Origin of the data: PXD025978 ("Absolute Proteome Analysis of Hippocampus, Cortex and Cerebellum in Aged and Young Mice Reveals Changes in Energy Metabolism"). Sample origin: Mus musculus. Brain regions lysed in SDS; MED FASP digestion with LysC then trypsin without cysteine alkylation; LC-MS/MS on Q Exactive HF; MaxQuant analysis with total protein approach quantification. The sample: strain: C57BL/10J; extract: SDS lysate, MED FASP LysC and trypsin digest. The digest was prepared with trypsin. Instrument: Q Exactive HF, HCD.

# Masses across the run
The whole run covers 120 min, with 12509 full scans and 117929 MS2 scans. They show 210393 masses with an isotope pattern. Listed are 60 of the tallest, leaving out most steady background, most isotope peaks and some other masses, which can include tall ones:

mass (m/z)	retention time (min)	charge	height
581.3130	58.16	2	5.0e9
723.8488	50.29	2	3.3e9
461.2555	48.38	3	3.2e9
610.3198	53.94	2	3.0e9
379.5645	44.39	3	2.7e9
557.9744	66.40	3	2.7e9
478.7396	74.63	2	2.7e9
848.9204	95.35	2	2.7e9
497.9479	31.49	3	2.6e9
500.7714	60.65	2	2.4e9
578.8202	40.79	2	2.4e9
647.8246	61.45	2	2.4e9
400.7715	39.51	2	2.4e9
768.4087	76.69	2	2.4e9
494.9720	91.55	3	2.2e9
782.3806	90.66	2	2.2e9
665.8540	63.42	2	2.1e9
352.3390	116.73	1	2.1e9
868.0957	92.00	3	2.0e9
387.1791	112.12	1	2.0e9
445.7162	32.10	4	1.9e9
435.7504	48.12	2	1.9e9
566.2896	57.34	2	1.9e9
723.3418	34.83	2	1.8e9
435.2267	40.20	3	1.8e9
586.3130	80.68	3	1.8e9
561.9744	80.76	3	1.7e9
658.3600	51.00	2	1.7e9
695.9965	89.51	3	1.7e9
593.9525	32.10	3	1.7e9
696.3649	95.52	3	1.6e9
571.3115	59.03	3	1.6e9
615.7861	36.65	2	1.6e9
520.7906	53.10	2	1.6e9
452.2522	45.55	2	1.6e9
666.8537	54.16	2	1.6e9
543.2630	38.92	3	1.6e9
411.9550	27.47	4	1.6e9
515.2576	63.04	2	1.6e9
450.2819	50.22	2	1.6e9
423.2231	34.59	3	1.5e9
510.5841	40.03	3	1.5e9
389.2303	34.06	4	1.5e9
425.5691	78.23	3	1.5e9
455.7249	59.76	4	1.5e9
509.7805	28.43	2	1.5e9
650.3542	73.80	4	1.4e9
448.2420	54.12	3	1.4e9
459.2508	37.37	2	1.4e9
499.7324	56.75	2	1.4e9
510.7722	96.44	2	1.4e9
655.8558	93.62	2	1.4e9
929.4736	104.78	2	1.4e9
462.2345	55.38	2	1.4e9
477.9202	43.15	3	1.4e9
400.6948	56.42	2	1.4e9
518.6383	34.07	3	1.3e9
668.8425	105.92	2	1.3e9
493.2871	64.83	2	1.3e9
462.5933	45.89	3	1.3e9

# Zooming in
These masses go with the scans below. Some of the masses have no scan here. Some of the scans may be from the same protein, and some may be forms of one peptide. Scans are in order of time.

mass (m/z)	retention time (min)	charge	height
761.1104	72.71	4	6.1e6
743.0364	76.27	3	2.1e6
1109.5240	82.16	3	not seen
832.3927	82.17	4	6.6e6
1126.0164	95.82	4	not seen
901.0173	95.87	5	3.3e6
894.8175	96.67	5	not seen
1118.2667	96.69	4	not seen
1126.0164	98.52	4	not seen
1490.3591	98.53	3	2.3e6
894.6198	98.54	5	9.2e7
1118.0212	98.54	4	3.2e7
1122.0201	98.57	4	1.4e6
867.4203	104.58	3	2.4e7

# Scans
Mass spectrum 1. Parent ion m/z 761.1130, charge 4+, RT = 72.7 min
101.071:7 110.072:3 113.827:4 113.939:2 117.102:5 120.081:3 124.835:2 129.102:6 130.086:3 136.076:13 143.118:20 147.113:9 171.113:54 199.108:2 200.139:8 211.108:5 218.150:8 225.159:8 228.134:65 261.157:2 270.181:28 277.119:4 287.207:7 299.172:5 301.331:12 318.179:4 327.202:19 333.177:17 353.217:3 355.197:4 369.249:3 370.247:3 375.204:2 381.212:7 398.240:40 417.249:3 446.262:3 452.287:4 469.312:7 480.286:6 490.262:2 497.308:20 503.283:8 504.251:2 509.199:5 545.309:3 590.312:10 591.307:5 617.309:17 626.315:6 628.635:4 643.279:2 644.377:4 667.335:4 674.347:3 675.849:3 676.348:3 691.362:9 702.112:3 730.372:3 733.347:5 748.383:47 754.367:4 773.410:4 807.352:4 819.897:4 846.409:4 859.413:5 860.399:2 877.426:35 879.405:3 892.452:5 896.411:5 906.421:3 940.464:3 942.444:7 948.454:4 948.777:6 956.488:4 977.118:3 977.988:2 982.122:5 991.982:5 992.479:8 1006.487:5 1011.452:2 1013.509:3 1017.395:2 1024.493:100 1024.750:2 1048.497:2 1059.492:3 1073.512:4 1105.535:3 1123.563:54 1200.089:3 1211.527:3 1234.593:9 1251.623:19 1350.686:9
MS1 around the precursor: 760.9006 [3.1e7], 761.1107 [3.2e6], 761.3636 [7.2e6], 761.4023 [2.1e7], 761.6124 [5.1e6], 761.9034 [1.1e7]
Possible peptides:
#1 PTGSYHGDSDLQLERINVYYNEATGNK (prob. 0.98)
Fragment ions: 147.113 -> y1, 261.157 -> y2, 318.179 -> y3, 490.262 -> y5, 733.347 -> y7, 896.411 -> y8, 1059.492 -> y9, 892.452 -> y15(2+), 956.488 -> y16(2+), 1200.089 -> y21(2+), 948.454 -> y25(3+), 982.122 -> y26(3+), 199.108 -> b2, 643.279 -> b6, 1017.395 -> b10, 509.199 -> b10(2+), 942.444 -> b17(2+), 628.635 -> b17(3+), 991.982 -> b18(2+), 1073.512 -> b19(2+), 129.102 -> y1-H2O, 130.086 -> y1-NH3, 1105.535 -> y19-NH3(2+), 171.113 -> a2, 228.134 -> a3, 327.202 -> internal INV, 101.071 -> imm. Q, 110.072 -> imm. H, 136.076 -> imm. Y, 992.479 -> b18(2+) M+1

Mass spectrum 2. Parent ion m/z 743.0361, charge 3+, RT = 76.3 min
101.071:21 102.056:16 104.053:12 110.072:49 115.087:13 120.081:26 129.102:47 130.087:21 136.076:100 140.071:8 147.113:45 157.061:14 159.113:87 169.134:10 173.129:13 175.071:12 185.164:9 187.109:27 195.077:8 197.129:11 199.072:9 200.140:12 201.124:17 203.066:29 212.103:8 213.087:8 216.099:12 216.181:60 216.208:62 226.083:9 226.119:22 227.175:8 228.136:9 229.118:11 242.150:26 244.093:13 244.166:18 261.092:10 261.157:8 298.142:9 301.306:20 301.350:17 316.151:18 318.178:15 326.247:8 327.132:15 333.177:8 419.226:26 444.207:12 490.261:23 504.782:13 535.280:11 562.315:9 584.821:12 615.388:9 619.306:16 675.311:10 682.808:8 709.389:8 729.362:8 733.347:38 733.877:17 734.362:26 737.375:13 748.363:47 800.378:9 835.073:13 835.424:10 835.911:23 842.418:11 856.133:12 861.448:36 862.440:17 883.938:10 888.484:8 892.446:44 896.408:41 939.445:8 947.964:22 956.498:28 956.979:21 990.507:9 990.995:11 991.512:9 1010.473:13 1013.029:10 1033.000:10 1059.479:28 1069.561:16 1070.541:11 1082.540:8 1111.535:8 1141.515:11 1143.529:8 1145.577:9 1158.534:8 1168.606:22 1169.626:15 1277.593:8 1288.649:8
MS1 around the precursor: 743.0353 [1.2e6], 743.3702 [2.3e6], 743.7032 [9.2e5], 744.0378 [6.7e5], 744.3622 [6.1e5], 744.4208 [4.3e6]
Relative to scan 1, this peptide measures about 814.34 Da lighter. Recurring here: that scan's y2, y3, y5, y7, y8, y9, y15(2+) and y16(2+). Shifted by that mass, divided by the ion's charge: scan 1's b17(2+) to 535.280 (b9(2+) here), b18(2+) to 584.821 (b10(2+) here).
Possible peptides:
#1 SDLQLERINVYYNEATGNK (prob. 0.99)
Fragment ions: 147.113 -> y1, 261.157 -> y2, 318.178 -> y3, 419.226 -> y4, 490.261 -> y5, 619.306 -> y6, 733.347 -> y7, 896.408 -> y8, 1059.479 -> y9, 1158.534 -> y10, 835.911 -> y14(2+), 892.446 -> y15(2+), 956.498 -> y16(2+), 1013.029 -> y17(2+), 1070.541 -> y18(2+), 203.066 -> b2, 316.151 -> b3, 444.207 -> b4, 1069.561 -> b9, 535.280 -> b9(2+), 584.821 -> b10(2+), 129.102 -> y1-H2O, 130.087 -> y1-NH3, 1141.515 -> y10-NH3, 883.938 -> y15-NH3(2+), 947.964 -> y16-NH3(2+), 298.142 -> b3-H2O, 175.071 -> a2, 737.375 -> p-NH3(3+), 101.071 -> imm. Q, 102.056 -> imm. E, 136.076 -> imm. Y

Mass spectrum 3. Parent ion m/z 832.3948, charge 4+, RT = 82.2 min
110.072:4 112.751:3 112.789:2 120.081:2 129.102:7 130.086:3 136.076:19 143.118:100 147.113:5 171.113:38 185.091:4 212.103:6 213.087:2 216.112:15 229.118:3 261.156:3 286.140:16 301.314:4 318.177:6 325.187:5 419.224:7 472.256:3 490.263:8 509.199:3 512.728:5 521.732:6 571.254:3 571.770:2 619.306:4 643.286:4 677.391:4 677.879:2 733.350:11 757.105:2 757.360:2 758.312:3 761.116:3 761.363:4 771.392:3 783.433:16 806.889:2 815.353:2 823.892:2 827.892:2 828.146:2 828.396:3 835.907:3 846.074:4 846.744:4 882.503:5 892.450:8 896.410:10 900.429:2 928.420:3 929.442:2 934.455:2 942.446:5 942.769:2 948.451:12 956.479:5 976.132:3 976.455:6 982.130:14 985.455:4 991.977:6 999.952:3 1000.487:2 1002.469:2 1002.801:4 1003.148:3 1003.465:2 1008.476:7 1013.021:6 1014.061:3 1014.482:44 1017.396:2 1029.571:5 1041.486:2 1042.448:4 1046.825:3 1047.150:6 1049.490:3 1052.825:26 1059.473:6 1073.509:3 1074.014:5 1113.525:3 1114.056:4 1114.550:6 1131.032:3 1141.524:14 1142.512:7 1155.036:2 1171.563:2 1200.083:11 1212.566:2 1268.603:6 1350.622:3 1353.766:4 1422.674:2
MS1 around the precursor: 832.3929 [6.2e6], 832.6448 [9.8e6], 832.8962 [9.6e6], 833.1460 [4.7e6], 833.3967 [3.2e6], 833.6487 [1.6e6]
Against scan 1, this peptide measures about 285.13 Da heavier. The peaks in common include that scan's y7, y8, y9, y15(2+), y16(2+), y21(2+), y25(3+) and y26(3+). Moved by the same mass: that scan's b6 to 928.420 (b9 here).
Possible peptides:
#1 GIDPTGSYHGDSDLQLERINVYYNEATGNK (prob. 0.99)
Fragment ions: 147.113 -> y1, 261.156 -> y2, 318.177 -> y3, 419.224 -> y4, 490.263 -> y5, 619.306 -> y6, 733.350 -> y7, 896.410 -> y8, 1059.473 -> y9, 771.392 -> y13(2+), 835.907 -> y14(2+), 892.450 -> y15(2+), 956.479 -> y16(2+), 1013.021 -> y17(2+), 1114.056 -> y19(2+), 1171.563 -> y20(2+), 1200.083 -> y21(2+), 1268.603 -> y22(2+), 846.074 -> y22(3+), 900.429 -> y23(3+), 929.442 -> y24(3+), 948.451 -> y25(3+), 982.130 -> y26(3+), 1014.482 -> y27(3+), 761.116 -> y27(4+), 1052.825 -> y28(3+), 171.113 -> b2, 286.140 -> b3, 928.420 -> b9, 129.102 -> y1-H2O, 130.086 -> y1-NH3, 472.256 -> y5-H2O, 1042.448 -> y9-NH3, 521.732 -> y9-NH3(2+), 1141.524 -> y10-NH3, 571.254 -> y10-NH3(2+), 143.118 -> a2, 827.892 -> p-H2O(4+), 828.146 -> p-NH3(4+), 185.091 -> internal DP-CO, 213.087 -> internal DP, 229.118 -> internal ID, 643.286 -> internal PTGSYH, 110.072 -> imm. H, 136.076 -> imm. Y, 761.363 -> y27(4+) M+1, 828.396 -> p-NH3(4+) M+1, 1114.550 -> y19(2+) M+1

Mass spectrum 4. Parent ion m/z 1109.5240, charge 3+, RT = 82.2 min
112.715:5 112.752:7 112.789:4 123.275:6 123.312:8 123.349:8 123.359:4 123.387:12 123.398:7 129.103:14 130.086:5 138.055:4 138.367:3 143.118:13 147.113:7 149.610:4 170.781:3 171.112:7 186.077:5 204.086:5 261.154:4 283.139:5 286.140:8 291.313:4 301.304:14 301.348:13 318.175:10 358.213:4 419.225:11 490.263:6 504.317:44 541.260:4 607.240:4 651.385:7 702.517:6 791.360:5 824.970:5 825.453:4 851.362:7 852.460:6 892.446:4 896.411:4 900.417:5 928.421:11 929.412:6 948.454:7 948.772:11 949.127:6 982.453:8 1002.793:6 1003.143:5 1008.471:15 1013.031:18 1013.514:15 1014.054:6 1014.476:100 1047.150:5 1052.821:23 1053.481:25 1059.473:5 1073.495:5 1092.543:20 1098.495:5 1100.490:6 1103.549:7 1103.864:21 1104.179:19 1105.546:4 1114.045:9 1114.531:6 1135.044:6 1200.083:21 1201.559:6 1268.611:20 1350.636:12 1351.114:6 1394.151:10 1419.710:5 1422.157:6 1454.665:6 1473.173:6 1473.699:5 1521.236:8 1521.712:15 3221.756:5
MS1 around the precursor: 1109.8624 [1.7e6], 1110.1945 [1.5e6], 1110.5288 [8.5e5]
The same neutral mass as scan 3, at another charge and at about the same time. The peaks in common include that scan's y9, y15(2+), y17(2+), y19(2+), y21(2+), y22(2+), y27(3+) and y28(3+).
Possible peptides:
#1 GIDPTGSYHGDSDLQLERINVYYNEATGNK (prob. 0.99)
Fragment ions: 147.113 -> y1, 261.154 -> y2, 318.175 -> y3, 419.225 -> y4, 490.263 -> y5, 896.411 -> y8, 1059.473 -> y9, 892.446 -> y15(2+), 1013.031 -> y17(2+), 1114.045 -> y19(2+), 1200.083 -> y21(2+), 1268.611 -> y22(2+), 1422.157 -> y25(2+), 1521.236 -> y27(2+), 1014.476 -> y27(3+), 1052.821 -> y28(3+), 171.112 -> b2, 286.140 -> b3, 541.260 -> b6, 791.360 -> b8, 928.421 -> b9, 1454.665 -> b26(2+), 129.103 -> y1-H2O, 130.086 -> y1-NH3, 1105.546 -> y19-NH3(2+), 143.118 -> a2, 900.417 -> a9, 1103.864 -> p-NH3(3+)

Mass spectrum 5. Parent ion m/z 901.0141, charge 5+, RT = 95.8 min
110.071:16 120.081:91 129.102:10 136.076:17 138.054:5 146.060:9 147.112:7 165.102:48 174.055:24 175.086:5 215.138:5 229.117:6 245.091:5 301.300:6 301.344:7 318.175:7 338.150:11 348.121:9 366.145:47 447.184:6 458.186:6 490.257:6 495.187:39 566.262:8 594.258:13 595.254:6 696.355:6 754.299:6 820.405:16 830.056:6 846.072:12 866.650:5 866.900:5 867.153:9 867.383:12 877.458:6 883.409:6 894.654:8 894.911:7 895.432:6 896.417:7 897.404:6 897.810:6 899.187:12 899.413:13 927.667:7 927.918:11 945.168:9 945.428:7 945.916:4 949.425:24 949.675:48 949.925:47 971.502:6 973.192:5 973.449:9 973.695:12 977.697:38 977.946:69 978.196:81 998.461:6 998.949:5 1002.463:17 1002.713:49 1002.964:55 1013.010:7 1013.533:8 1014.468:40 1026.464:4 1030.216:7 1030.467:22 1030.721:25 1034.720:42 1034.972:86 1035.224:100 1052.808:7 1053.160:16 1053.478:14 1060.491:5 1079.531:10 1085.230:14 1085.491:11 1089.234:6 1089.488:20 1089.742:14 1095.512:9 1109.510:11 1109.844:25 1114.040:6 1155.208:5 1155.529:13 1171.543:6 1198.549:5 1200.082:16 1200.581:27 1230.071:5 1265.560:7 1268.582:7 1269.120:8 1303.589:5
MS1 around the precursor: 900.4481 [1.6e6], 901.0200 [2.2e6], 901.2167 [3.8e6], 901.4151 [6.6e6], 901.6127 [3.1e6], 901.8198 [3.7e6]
Possible peptides:
#1 FW[Dioxidation]EVISDEHGIDPTGSYHGDSDLQLERINVYYNEATGNK (prob. 0.40)
Fragment ions: 147.112 -> y1, 318.175 -> y3, 490.257 -> y5, 896.417 -> y8, 1013.010 -> y17(2+), 1114.040 -> y19(2+), 1171.543 -> y20(2+), 1200.082 -> y21(2+), 1268.582 -> y22(2+), 846.072 -> y22(3+), 1014.468 -> y27(3+), 1052.808 -> y28(3+), 1109.510 -> y30(3+), 1155.208 -> y31(3+), 1265.560 -> y34(3+), 366.145 -> b2, 495.187 -> b3, 594.258 -> b4, 129.102 -> y1-H2O, 338.150 -> a2, 566.262 -> a4, 897.404 -> p-H2O(5+), 447.184 -> internal W[Dioxidation]EV, 110.071 -> imm. H, 120.081 -> imm. F, 136.076 -> imm. Y, 1109.844 -> y30(3+) M+1, 1200.581 -> y21(2+) M+1

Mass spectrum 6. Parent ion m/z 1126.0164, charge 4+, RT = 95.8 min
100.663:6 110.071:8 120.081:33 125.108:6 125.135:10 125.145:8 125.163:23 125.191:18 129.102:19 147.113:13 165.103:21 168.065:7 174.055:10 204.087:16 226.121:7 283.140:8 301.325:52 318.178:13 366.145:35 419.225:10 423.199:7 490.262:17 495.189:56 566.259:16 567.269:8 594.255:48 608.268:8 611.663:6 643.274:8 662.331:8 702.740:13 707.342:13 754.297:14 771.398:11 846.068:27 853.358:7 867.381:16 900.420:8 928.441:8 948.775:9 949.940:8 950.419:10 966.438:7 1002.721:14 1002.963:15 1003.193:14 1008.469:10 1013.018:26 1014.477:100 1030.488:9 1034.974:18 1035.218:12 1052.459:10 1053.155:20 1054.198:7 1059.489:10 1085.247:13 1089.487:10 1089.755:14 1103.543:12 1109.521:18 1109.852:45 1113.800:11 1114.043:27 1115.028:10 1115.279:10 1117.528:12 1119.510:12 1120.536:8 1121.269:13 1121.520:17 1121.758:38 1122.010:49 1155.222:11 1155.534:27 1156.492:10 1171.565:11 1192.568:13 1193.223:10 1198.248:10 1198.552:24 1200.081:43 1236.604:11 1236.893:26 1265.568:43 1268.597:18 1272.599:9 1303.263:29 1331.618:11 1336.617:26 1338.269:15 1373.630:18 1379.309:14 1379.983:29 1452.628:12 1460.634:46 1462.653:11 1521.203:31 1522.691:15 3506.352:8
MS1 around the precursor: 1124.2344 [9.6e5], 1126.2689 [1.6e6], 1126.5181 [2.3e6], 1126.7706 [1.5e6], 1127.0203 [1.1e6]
Relative to scan 4, this peptide measures about 1174.49 Da heavier. Shared peaks include scan 4's y5, y9, y17(2+), y19(2+), y21(2+), y22(2+), y27(2+) and y27(3+). Moved by the same mass: scan 4's b3 to 1460.634 (b12 here).
Possible peptides:
#1 FW[Dioxidation]EVISDEHGIDPTGSYHGDSDLQLERINVYYNEATGNK (prob. 0.85)
Fragment ions: 147.113 -> y1, 318.178 -> y3, 419.225 -> y4, 490.262 -> y5, 1059.489 -> y9, 1272.599 -> y11, 771.398 -> y13(2+), 1013.018 -> y17(2+), 1114.043 -> y19(2+), 1171.565 -> y20(2+), 1200.081 -> y21(2+), 1268.597 -> y22(2+), 846.068 -> y22(3+), 900.420 -> y23(3+), 1521.203 -> y27(2+), 1014.477 -> y27(3+), 1109.521 -> y30(3+), 1155.222 -> y31(3+), 1265.568 -> y34(3+), 1303.263 -> y35(3+), 1379.309 -> y37(3+), 366.145 -> b2, 495.189 -> b3, 594.255 -> b4, 707.342 -> b5, 1460.634 -> b12, 129.102 -> y1-H2O, 566.259 -> a4, 1121.520 -> p-H2O(4+), 1121.758 -> p-NH3(4+), 423.199 -> internal HGID, 110.071 -> imm. H, 120.081 -> imm. F, 1109.852 -> y30(3+) M+1, 1122.010 -> p-NH3(4+) M+1

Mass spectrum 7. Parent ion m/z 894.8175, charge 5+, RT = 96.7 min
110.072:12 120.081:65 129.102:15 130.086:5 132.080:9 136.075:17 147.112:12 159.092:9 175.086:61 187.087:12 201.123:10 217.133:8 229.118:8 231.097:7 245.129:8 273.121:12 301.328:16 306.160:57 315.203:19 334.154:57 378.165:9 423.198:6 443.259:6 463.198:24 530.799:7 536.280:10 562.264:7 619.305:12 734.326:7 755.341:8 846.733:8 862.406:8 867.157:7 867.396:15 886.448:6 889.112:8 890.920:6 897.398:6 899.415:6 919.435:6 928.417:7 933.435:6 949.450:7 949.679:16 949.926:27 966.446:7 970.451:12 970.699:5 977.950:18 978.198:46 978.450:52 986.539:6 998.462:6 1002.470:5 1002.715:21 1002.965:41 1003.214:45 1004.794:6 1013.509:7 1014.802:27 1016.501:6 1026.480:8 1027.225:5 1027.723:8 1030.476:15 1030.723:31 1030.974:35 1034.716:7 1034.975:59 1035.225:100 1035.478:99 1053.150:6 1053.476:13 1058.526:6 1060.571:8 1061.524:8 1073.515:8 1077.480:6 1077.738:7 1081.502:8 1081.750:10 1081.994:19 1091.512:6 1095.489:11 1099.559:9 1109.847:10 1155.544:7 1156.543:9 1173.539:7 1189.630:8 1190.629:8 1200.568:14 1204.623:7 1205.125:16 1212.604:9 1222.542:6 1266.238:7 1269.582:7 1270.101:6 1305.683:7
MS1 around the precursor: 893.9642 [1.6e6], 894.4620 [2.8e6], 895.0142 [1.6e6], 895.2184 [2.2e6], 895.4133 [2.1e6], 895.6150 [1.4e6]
Possible peptides:
#1 FWEVISDEHGIDPTGSYHGDSDLQLERINVYYN[Deamidated]EATGNK (prob. 0.75)
#2 FWEVISDEHGIDPTGSYHGDSDLQLERINVYYNEATGN[Deamidated]K (prob. 0.10)
The site of the modification is ambiguous.
Fragment ions (top candidate): 147.112 -> y1, 619.305 -> y6, 734.326 -> y7, 897.398 -> y8, 1013.509 -> y17(2+), 1200.568 -> y21(2+), 1014.802 -> y27(3+), 1053.150 -> y28(3+), 1109.847 -> y30(3+), 1155.544 -> y31(3+), 334.154 -> b2, 463.198 -> b3, 562.264 -> b4, 129.102 -> y1-H2O, 130.086 -> y1-NH3, 306.160 -> a2, 273.121 -> internal TGN, 423.198 -> internal HGID, 110.072 -> imm. H, 120.081 -> imm. F, 136.075 -> imm. Y, 159.092 -> imm. W, 1053.476 -> y28(3+) M+1

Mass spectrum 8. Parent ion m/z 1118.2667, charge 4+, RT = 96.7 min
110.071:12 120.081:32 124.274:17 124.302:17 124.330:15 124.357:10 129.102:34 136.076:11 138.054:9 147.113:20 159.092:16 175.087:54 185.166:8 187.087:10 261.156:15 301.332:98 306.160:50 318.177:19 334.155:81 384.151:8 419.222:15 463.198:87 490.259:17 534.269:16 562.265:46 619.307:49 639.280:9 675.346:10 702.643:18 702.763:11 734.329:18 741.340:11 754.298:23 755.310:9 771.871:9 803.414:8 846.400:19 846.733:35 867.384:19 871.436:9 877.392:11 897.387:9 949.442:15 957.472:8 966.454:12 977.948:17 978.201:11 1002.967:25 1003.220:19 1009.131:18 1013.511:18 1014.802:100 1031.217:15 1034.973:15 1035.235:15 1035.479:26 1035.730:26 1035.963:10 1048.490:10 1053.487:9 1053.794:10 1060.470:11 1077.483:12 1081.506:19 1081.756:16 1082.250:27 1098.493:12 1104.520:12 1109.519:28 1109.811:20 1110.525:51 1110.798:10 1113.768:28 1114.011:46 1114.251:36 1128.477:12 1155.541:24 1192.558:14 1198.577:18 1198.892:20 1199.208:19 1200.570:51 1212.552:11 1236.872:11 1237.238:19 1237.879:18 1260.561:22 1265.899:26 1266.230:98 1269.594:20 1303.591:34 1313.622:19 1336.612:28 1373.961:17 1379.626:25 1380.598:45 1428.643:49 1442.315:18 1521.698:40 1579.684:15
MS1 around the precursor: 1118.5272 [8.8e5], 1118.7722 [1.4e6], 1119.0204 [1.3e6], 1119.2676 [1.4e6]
Against scan 6, the neutral mass is about 31.00 Da lighter. Shared peaks include that scan's y1, y3, y4 and y5.
Possible peptides:
#1 FWEVISDEHGIDPTGSYHGDSDLQLERINVYYN[Deamidated]EATGNK (prob. 0.98)
Fragment ions: 147.113 -> y1, 261.156 -> y2, 318.177 -> y3, 419.222 -> y4, 490.259 -> y5, 619.307 -> y6, 734.329 -> y7, 897.387 -> y8, 1060.470 -> y9, 771.871 -> y13(2+), 1013.511 -> y17(2+), 1200.570 -> y21(2+), 846.400 -> y22(3+), 1521.698 -> y27(2+), 1014.802 -> y27(3+), 1155.541 -> y31(3+), 1236.872 -> y33(3+), 1265.899 -> y34(3+), 1303.591 -> y35(3+), 1336.612 -> y36(3+), 1379.626 -> y37(3+), 1034.973 -> y37(4+), 334.155 -> b2, 463.198 -> b3, 562.265 -> b4, 675.346 -> b5, 877.392 -> b7, 1313.622 -> b11, 1428.643 -> b12, 1035.963 -> b18(2+), 1104.520 -> b29(3+), 129.102 -> y1-H2O, 1260.561 -> y22-NH3(2+), 306.160 -> a2, 534.269 -> a4, 1113.768 -> p-H2O(4+), 1114.011 -> p-NH3(4+), 110.071 -> imm. H, 120.081 -> imm. F, 136.076 -> imm. Y, 159.092 -> imm. W, 846.733 -> y22(3+) M+1, 1266.230 -> y34(3+) M+1

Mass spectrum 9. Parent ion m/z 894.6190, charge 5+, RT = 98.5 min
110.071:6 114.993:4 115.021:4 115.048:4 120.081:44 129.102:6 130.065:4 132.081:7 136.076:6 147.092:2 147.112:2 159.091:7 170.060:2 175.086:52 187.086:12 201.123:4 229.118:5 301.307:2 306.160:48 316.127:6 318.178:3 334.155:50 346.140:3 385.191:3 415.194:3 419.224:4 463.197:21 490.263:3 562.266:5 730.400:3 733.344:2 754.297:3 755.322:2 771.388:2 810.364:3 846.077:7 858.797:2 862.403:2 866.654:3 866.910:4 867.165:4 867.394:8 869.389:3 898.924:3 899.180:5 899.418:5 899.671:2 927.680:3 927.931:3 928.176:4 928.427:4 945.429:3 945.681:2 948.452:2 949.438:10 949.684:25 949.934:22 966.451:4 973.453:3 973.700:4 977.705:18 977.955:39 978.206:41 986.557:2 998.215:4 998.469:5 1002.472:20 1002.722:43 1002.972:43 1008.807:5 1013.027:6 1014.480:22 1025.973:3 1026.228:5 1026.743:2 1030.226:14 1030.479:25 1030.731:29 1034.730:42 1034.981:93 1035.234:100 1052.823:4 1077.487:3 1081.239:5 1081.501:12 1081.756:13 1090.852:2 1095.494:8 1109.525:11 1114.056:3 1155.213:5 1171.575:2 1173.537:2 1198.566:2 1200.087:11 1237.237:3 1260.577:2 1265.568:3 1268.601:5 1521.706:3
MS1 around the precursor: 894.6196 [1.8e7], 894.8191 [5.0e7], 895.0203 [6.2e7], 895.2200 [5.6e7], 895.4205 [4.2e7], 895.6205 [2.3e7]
Against scan 8, the neutral mass is about 0.98 Da lighter. The peaks in common include scan 8's b2, b3, b4, y1, y3, y4 and y5. Moved by the same mass, divided by the ion's charge: scan 8's y7 to 733.344, y13(2+) to 771.388, y17(2+) to 1013.027, y21(2+) to 1200.087, y22(3+) to 846.077.
Possible peptides:
#1 FWEVISDEHGIDPTGSYHGDSDLQLERINVYYNEATGNK (prob. 0.99)
Fragment ions: 147.112 -> y1, 318.178 -> y3, 419.224 -> y4, 490.263 -> y5, 733.344 -> y7, 771.388 -> y13(2+), 1013.027 -> y17(2+), 1114.056 -> y19(2+), 1171.575 -> y20(2+), 1200.087 -> y21(2+), 1268.601 -> y22(2+), 846.077 -> y22(3+), 948.452 -> y25(3+), 1014.480 -> y27(3+), 1052.823 -> y28(3+), 1109.525 -> y30(3+), 1155.213 -> y31(3+), 1265.568 -> y34(3+), 334.155 -> b2, 463.197 -> b3, 562.266 -> b4, 129.102 -> y1-H2O, 306.160 -> a2, 110.071 -> imm. H, 120.081 -> imm. F, 136.076 -> imm. Y, 159.091 -> imm. W

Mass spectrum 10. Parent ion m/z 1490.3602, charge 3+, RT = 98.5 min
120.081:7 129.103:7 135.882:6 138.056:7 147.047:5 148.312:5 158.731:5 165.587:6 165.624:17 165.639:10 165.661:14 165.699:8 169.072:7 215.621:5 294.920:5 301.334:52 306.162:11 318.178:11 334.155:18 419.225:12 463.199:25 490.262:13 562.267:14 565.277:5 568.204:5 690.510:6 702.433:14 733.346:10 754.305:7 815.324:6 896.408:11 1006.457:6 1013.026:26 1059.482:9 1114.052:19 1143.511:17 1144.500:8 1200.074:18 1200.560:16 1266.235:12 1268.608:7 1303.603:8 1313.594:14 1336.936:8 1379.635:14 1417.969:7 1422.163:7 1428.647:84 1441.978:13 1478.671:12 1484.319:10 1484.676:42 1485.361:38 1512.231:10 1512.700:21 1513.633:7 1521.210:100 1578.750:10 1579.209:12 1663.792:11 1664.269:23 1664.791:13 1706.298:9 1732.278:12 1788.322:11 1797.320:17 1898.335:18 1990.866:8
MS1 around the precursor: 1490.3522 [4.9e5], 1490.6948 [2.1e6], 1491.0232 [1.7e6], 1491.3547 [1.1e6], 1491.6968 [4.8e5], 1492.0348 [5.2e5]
Same neutral mass as scan 9, in a different charge state and at about the same time. Recurring here: that scan's y3, y4, y5, y7, y17(2+), y19(2+), y21(2+) and y22(2+).
Possible peptides:
#1 FWEVISDEHGIDPTGSYHGDSDLQLERINVYYNEATGNK (prob. 0.90)
Fragment ions: 318.178 -> y3, 419.225 -> y4, 490.262 -> y5, 733.346 -> y7, 896.408 -> y8, 1059.482 -> y9, 1013.026 -> y17(2+), 1114.052 -> y19(2+), 1200.074 -> y21(2+), 1268.608 -> y22(2+), 1422.163 -> y25(2+), 1521.210 -> y27(2+), 1578.750 -> y28(2+), 1663.792 -> y30(2+), 334.155 -> b2, 463.199 -> b3, 562.267 -> b4, 1006.457 -> b8, 1143.511 -> b9, 1428.647 -> b12, 129.103 -> y1-H2O, 1512.231 -> y27-H2O(2+), 1512.700 -> y27-NH3(2+), 1788.322 -> y32-NH3(2+), 306.162 -> a2, 1484.676 -> p-NH3(3+), 120.081 -> imm. F

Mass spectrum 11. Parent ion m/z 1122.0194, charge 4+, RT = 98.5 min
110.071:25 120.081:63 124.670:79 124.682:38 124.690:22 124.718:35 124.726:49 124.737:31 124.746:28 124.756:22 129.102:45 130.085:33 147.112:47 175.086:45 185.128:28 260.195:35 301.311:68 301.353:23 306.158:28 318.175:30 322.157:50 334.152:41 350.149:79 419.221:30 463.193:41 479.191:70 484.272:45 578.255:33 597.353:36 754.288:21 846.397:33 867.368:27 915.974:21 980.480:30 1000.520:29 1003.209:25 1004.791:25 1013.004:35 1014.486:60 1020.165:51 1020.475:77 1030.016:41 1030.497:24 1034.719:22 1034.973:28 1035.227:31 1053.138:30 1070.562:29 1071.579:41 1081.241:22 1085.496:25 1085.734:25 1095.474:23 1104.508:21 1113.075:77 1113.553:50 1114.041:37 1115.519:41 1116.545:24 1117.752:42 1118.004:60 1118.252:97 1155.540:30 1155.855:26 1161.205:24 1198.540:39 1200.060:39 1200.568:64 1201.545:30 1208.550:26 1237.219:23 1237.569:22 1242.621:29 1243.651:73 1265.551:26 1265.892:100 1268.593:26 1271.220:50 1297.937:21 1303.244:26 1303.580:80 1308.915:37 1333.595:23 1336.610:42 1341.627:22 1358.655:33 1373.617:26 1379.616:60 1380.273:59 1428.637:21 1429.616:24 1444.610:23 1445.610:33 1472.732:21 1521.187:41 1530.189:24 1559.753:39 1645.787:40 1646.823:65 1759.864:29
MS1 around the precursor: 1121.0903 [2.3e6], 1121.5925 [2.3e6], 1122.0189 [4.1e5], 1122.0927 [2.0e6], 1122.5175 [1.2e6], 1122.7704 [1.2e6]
Possible peptides:
#1 FW[Oxidation]EVISDEHGIDPTGSYHGDSDLQLERINVYYNEATGNK (prob. 0.35)
Fragment ions: 147.112 -> y1, 318.175 -> y3, 419.221 -> y4, 1013.004 -> y17(2+), 1114.041 -> y19(2+), 1200.060 -> y21(2+), 1268.593 -> y22(2+), 1521.187 -> y27(2+), 1014.486 -> y27(3+), 1265.551 -> y34(3+), 1303.244 -> y35(3+), 1034.719 -> y37(4+), 350.149 -> b2, 479.191 -> b3, 578.255 -> b4, 1444.610 -> b12, 129.102 -> y1-H2O, 130.085 -> y1-NH3, 1341.627 -> y23-NH3(2+), 1198.540 -> b10-H2O, 1034.973 -> b18-H2O(2+), 322.157 -> a2, 1117.752 -> p-NH3(4+), 484.272 -> internal LQLE, 110.071 -> imm. H, 120.081 -> imm. F, 1118.004 -> p-NH3(4+) M+1, 1118.252 -> p-NH3(4+) M+2, 1200.568 -> y21(2+) M+1, 1265.892 -> y34(3+) M+1, 1303.580 -> y35(3+) M+1, 1445.610 -> b12 M+1

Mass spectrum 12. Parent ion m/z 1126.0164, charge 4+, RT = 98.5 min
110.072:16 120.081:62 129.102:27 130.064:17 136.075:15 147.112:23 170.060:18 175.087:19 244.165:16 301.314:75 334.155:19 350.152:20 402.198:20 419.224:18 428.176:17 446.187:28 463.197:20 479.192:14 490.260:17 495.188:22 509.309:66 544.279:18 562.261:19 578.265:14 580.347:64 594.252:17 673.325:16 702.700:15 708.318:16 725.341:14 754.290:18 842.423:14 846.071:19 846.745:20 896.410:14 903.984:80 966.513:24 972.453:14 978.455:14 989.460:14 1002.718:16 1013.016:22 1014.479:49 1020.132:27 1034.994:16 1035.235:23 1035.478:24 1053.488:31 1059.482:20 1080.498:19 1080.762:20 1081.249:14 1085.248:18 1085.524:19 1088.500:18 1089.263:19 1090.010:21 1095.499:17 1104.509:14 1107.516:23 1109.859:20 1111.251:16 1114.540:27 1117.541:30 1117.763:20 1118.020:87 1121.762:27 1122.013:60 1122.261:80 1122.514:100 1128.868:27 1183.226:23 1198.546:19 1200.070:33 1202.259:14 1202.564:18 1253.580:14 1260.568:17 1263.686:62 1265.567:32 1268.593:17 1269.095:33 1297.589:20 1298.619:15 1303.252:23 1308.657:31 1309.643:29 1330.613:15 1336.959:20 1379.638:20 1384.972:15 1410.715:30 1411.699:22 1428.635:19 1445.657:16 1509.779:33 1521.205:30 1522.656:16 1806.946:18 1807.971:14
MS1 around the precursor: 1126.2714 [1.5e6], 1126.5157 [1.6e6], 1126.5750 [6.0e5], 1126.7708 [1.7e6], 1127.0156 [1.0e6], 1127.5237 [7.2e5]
Possible peptides: not identified

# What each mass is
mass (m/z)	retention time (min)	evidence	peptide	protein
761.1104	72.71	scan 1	PTGSYHGDSDLQLERINVYYNEATGNK	Tubb2b
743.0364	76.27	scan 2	SDLQLERINVYYNEATGNK	Tubb2b
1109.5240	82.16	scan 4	GIDPTGSYHGDSDLQLERINVYYNEATGNK	Tubb2b
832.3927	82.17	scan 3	GIDPTGSYHGDSDLQLERINVYYNEATGNK	Tubb2b
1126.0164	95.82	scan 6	FW[Dioxidation]EVISDEHGIDPTGSYHGDSDLQLERINVYYNEATGNK	Tubb2b
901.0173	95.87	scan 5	FW[Dioxidation]EVISDEHGIDPTGSYHGDSDLQLERINVYYNEATGNK (only a guess)	Tubb2b, if the peptide is right
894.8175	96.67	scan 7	FWEVISDEHGIDPTGSYHGDSDLQLERINVYYN[Deamidated]EATGNK (site uncertain)	Tubb2b
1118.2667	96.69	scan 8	FWEVISDEHGIDPTGSYHGDSDLQLERINVYYN[Deamidated]EATGNK	Tubb2b
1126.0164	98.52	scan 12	no label	-
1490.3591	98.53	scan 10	FWEVISDEHGIDPTGSYHGDSDLQLERINVYYNEATGNK	Tubb2b
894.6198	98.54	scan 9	FWEVISDEHGIDPTGSYHGDSDLQLERINVYYNEATGNK	Tubb2b
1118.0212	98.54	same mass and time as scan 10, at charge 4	FWEVISDEHGIDPTGSYHGDSDLQLERINVYYNEATGNK	Tubb2b
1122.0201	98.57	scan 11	FW[Oxidation]EVISDEHGIDPTGSYHGDSDLQLERINVYYNEATGNK (only a guess)	Tubb2b, if the peptide is right
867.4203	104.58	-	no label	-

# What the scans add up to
- Scans 1, 2, 3, 4, 6, 7, 8, 9 and 10: 4 peptides of Tubulin beta-2B chain (Tubb2b, Q9CWF2). These scans cover residues 20-58 of its 445 residues. Scans 5 and 11 may belong here too.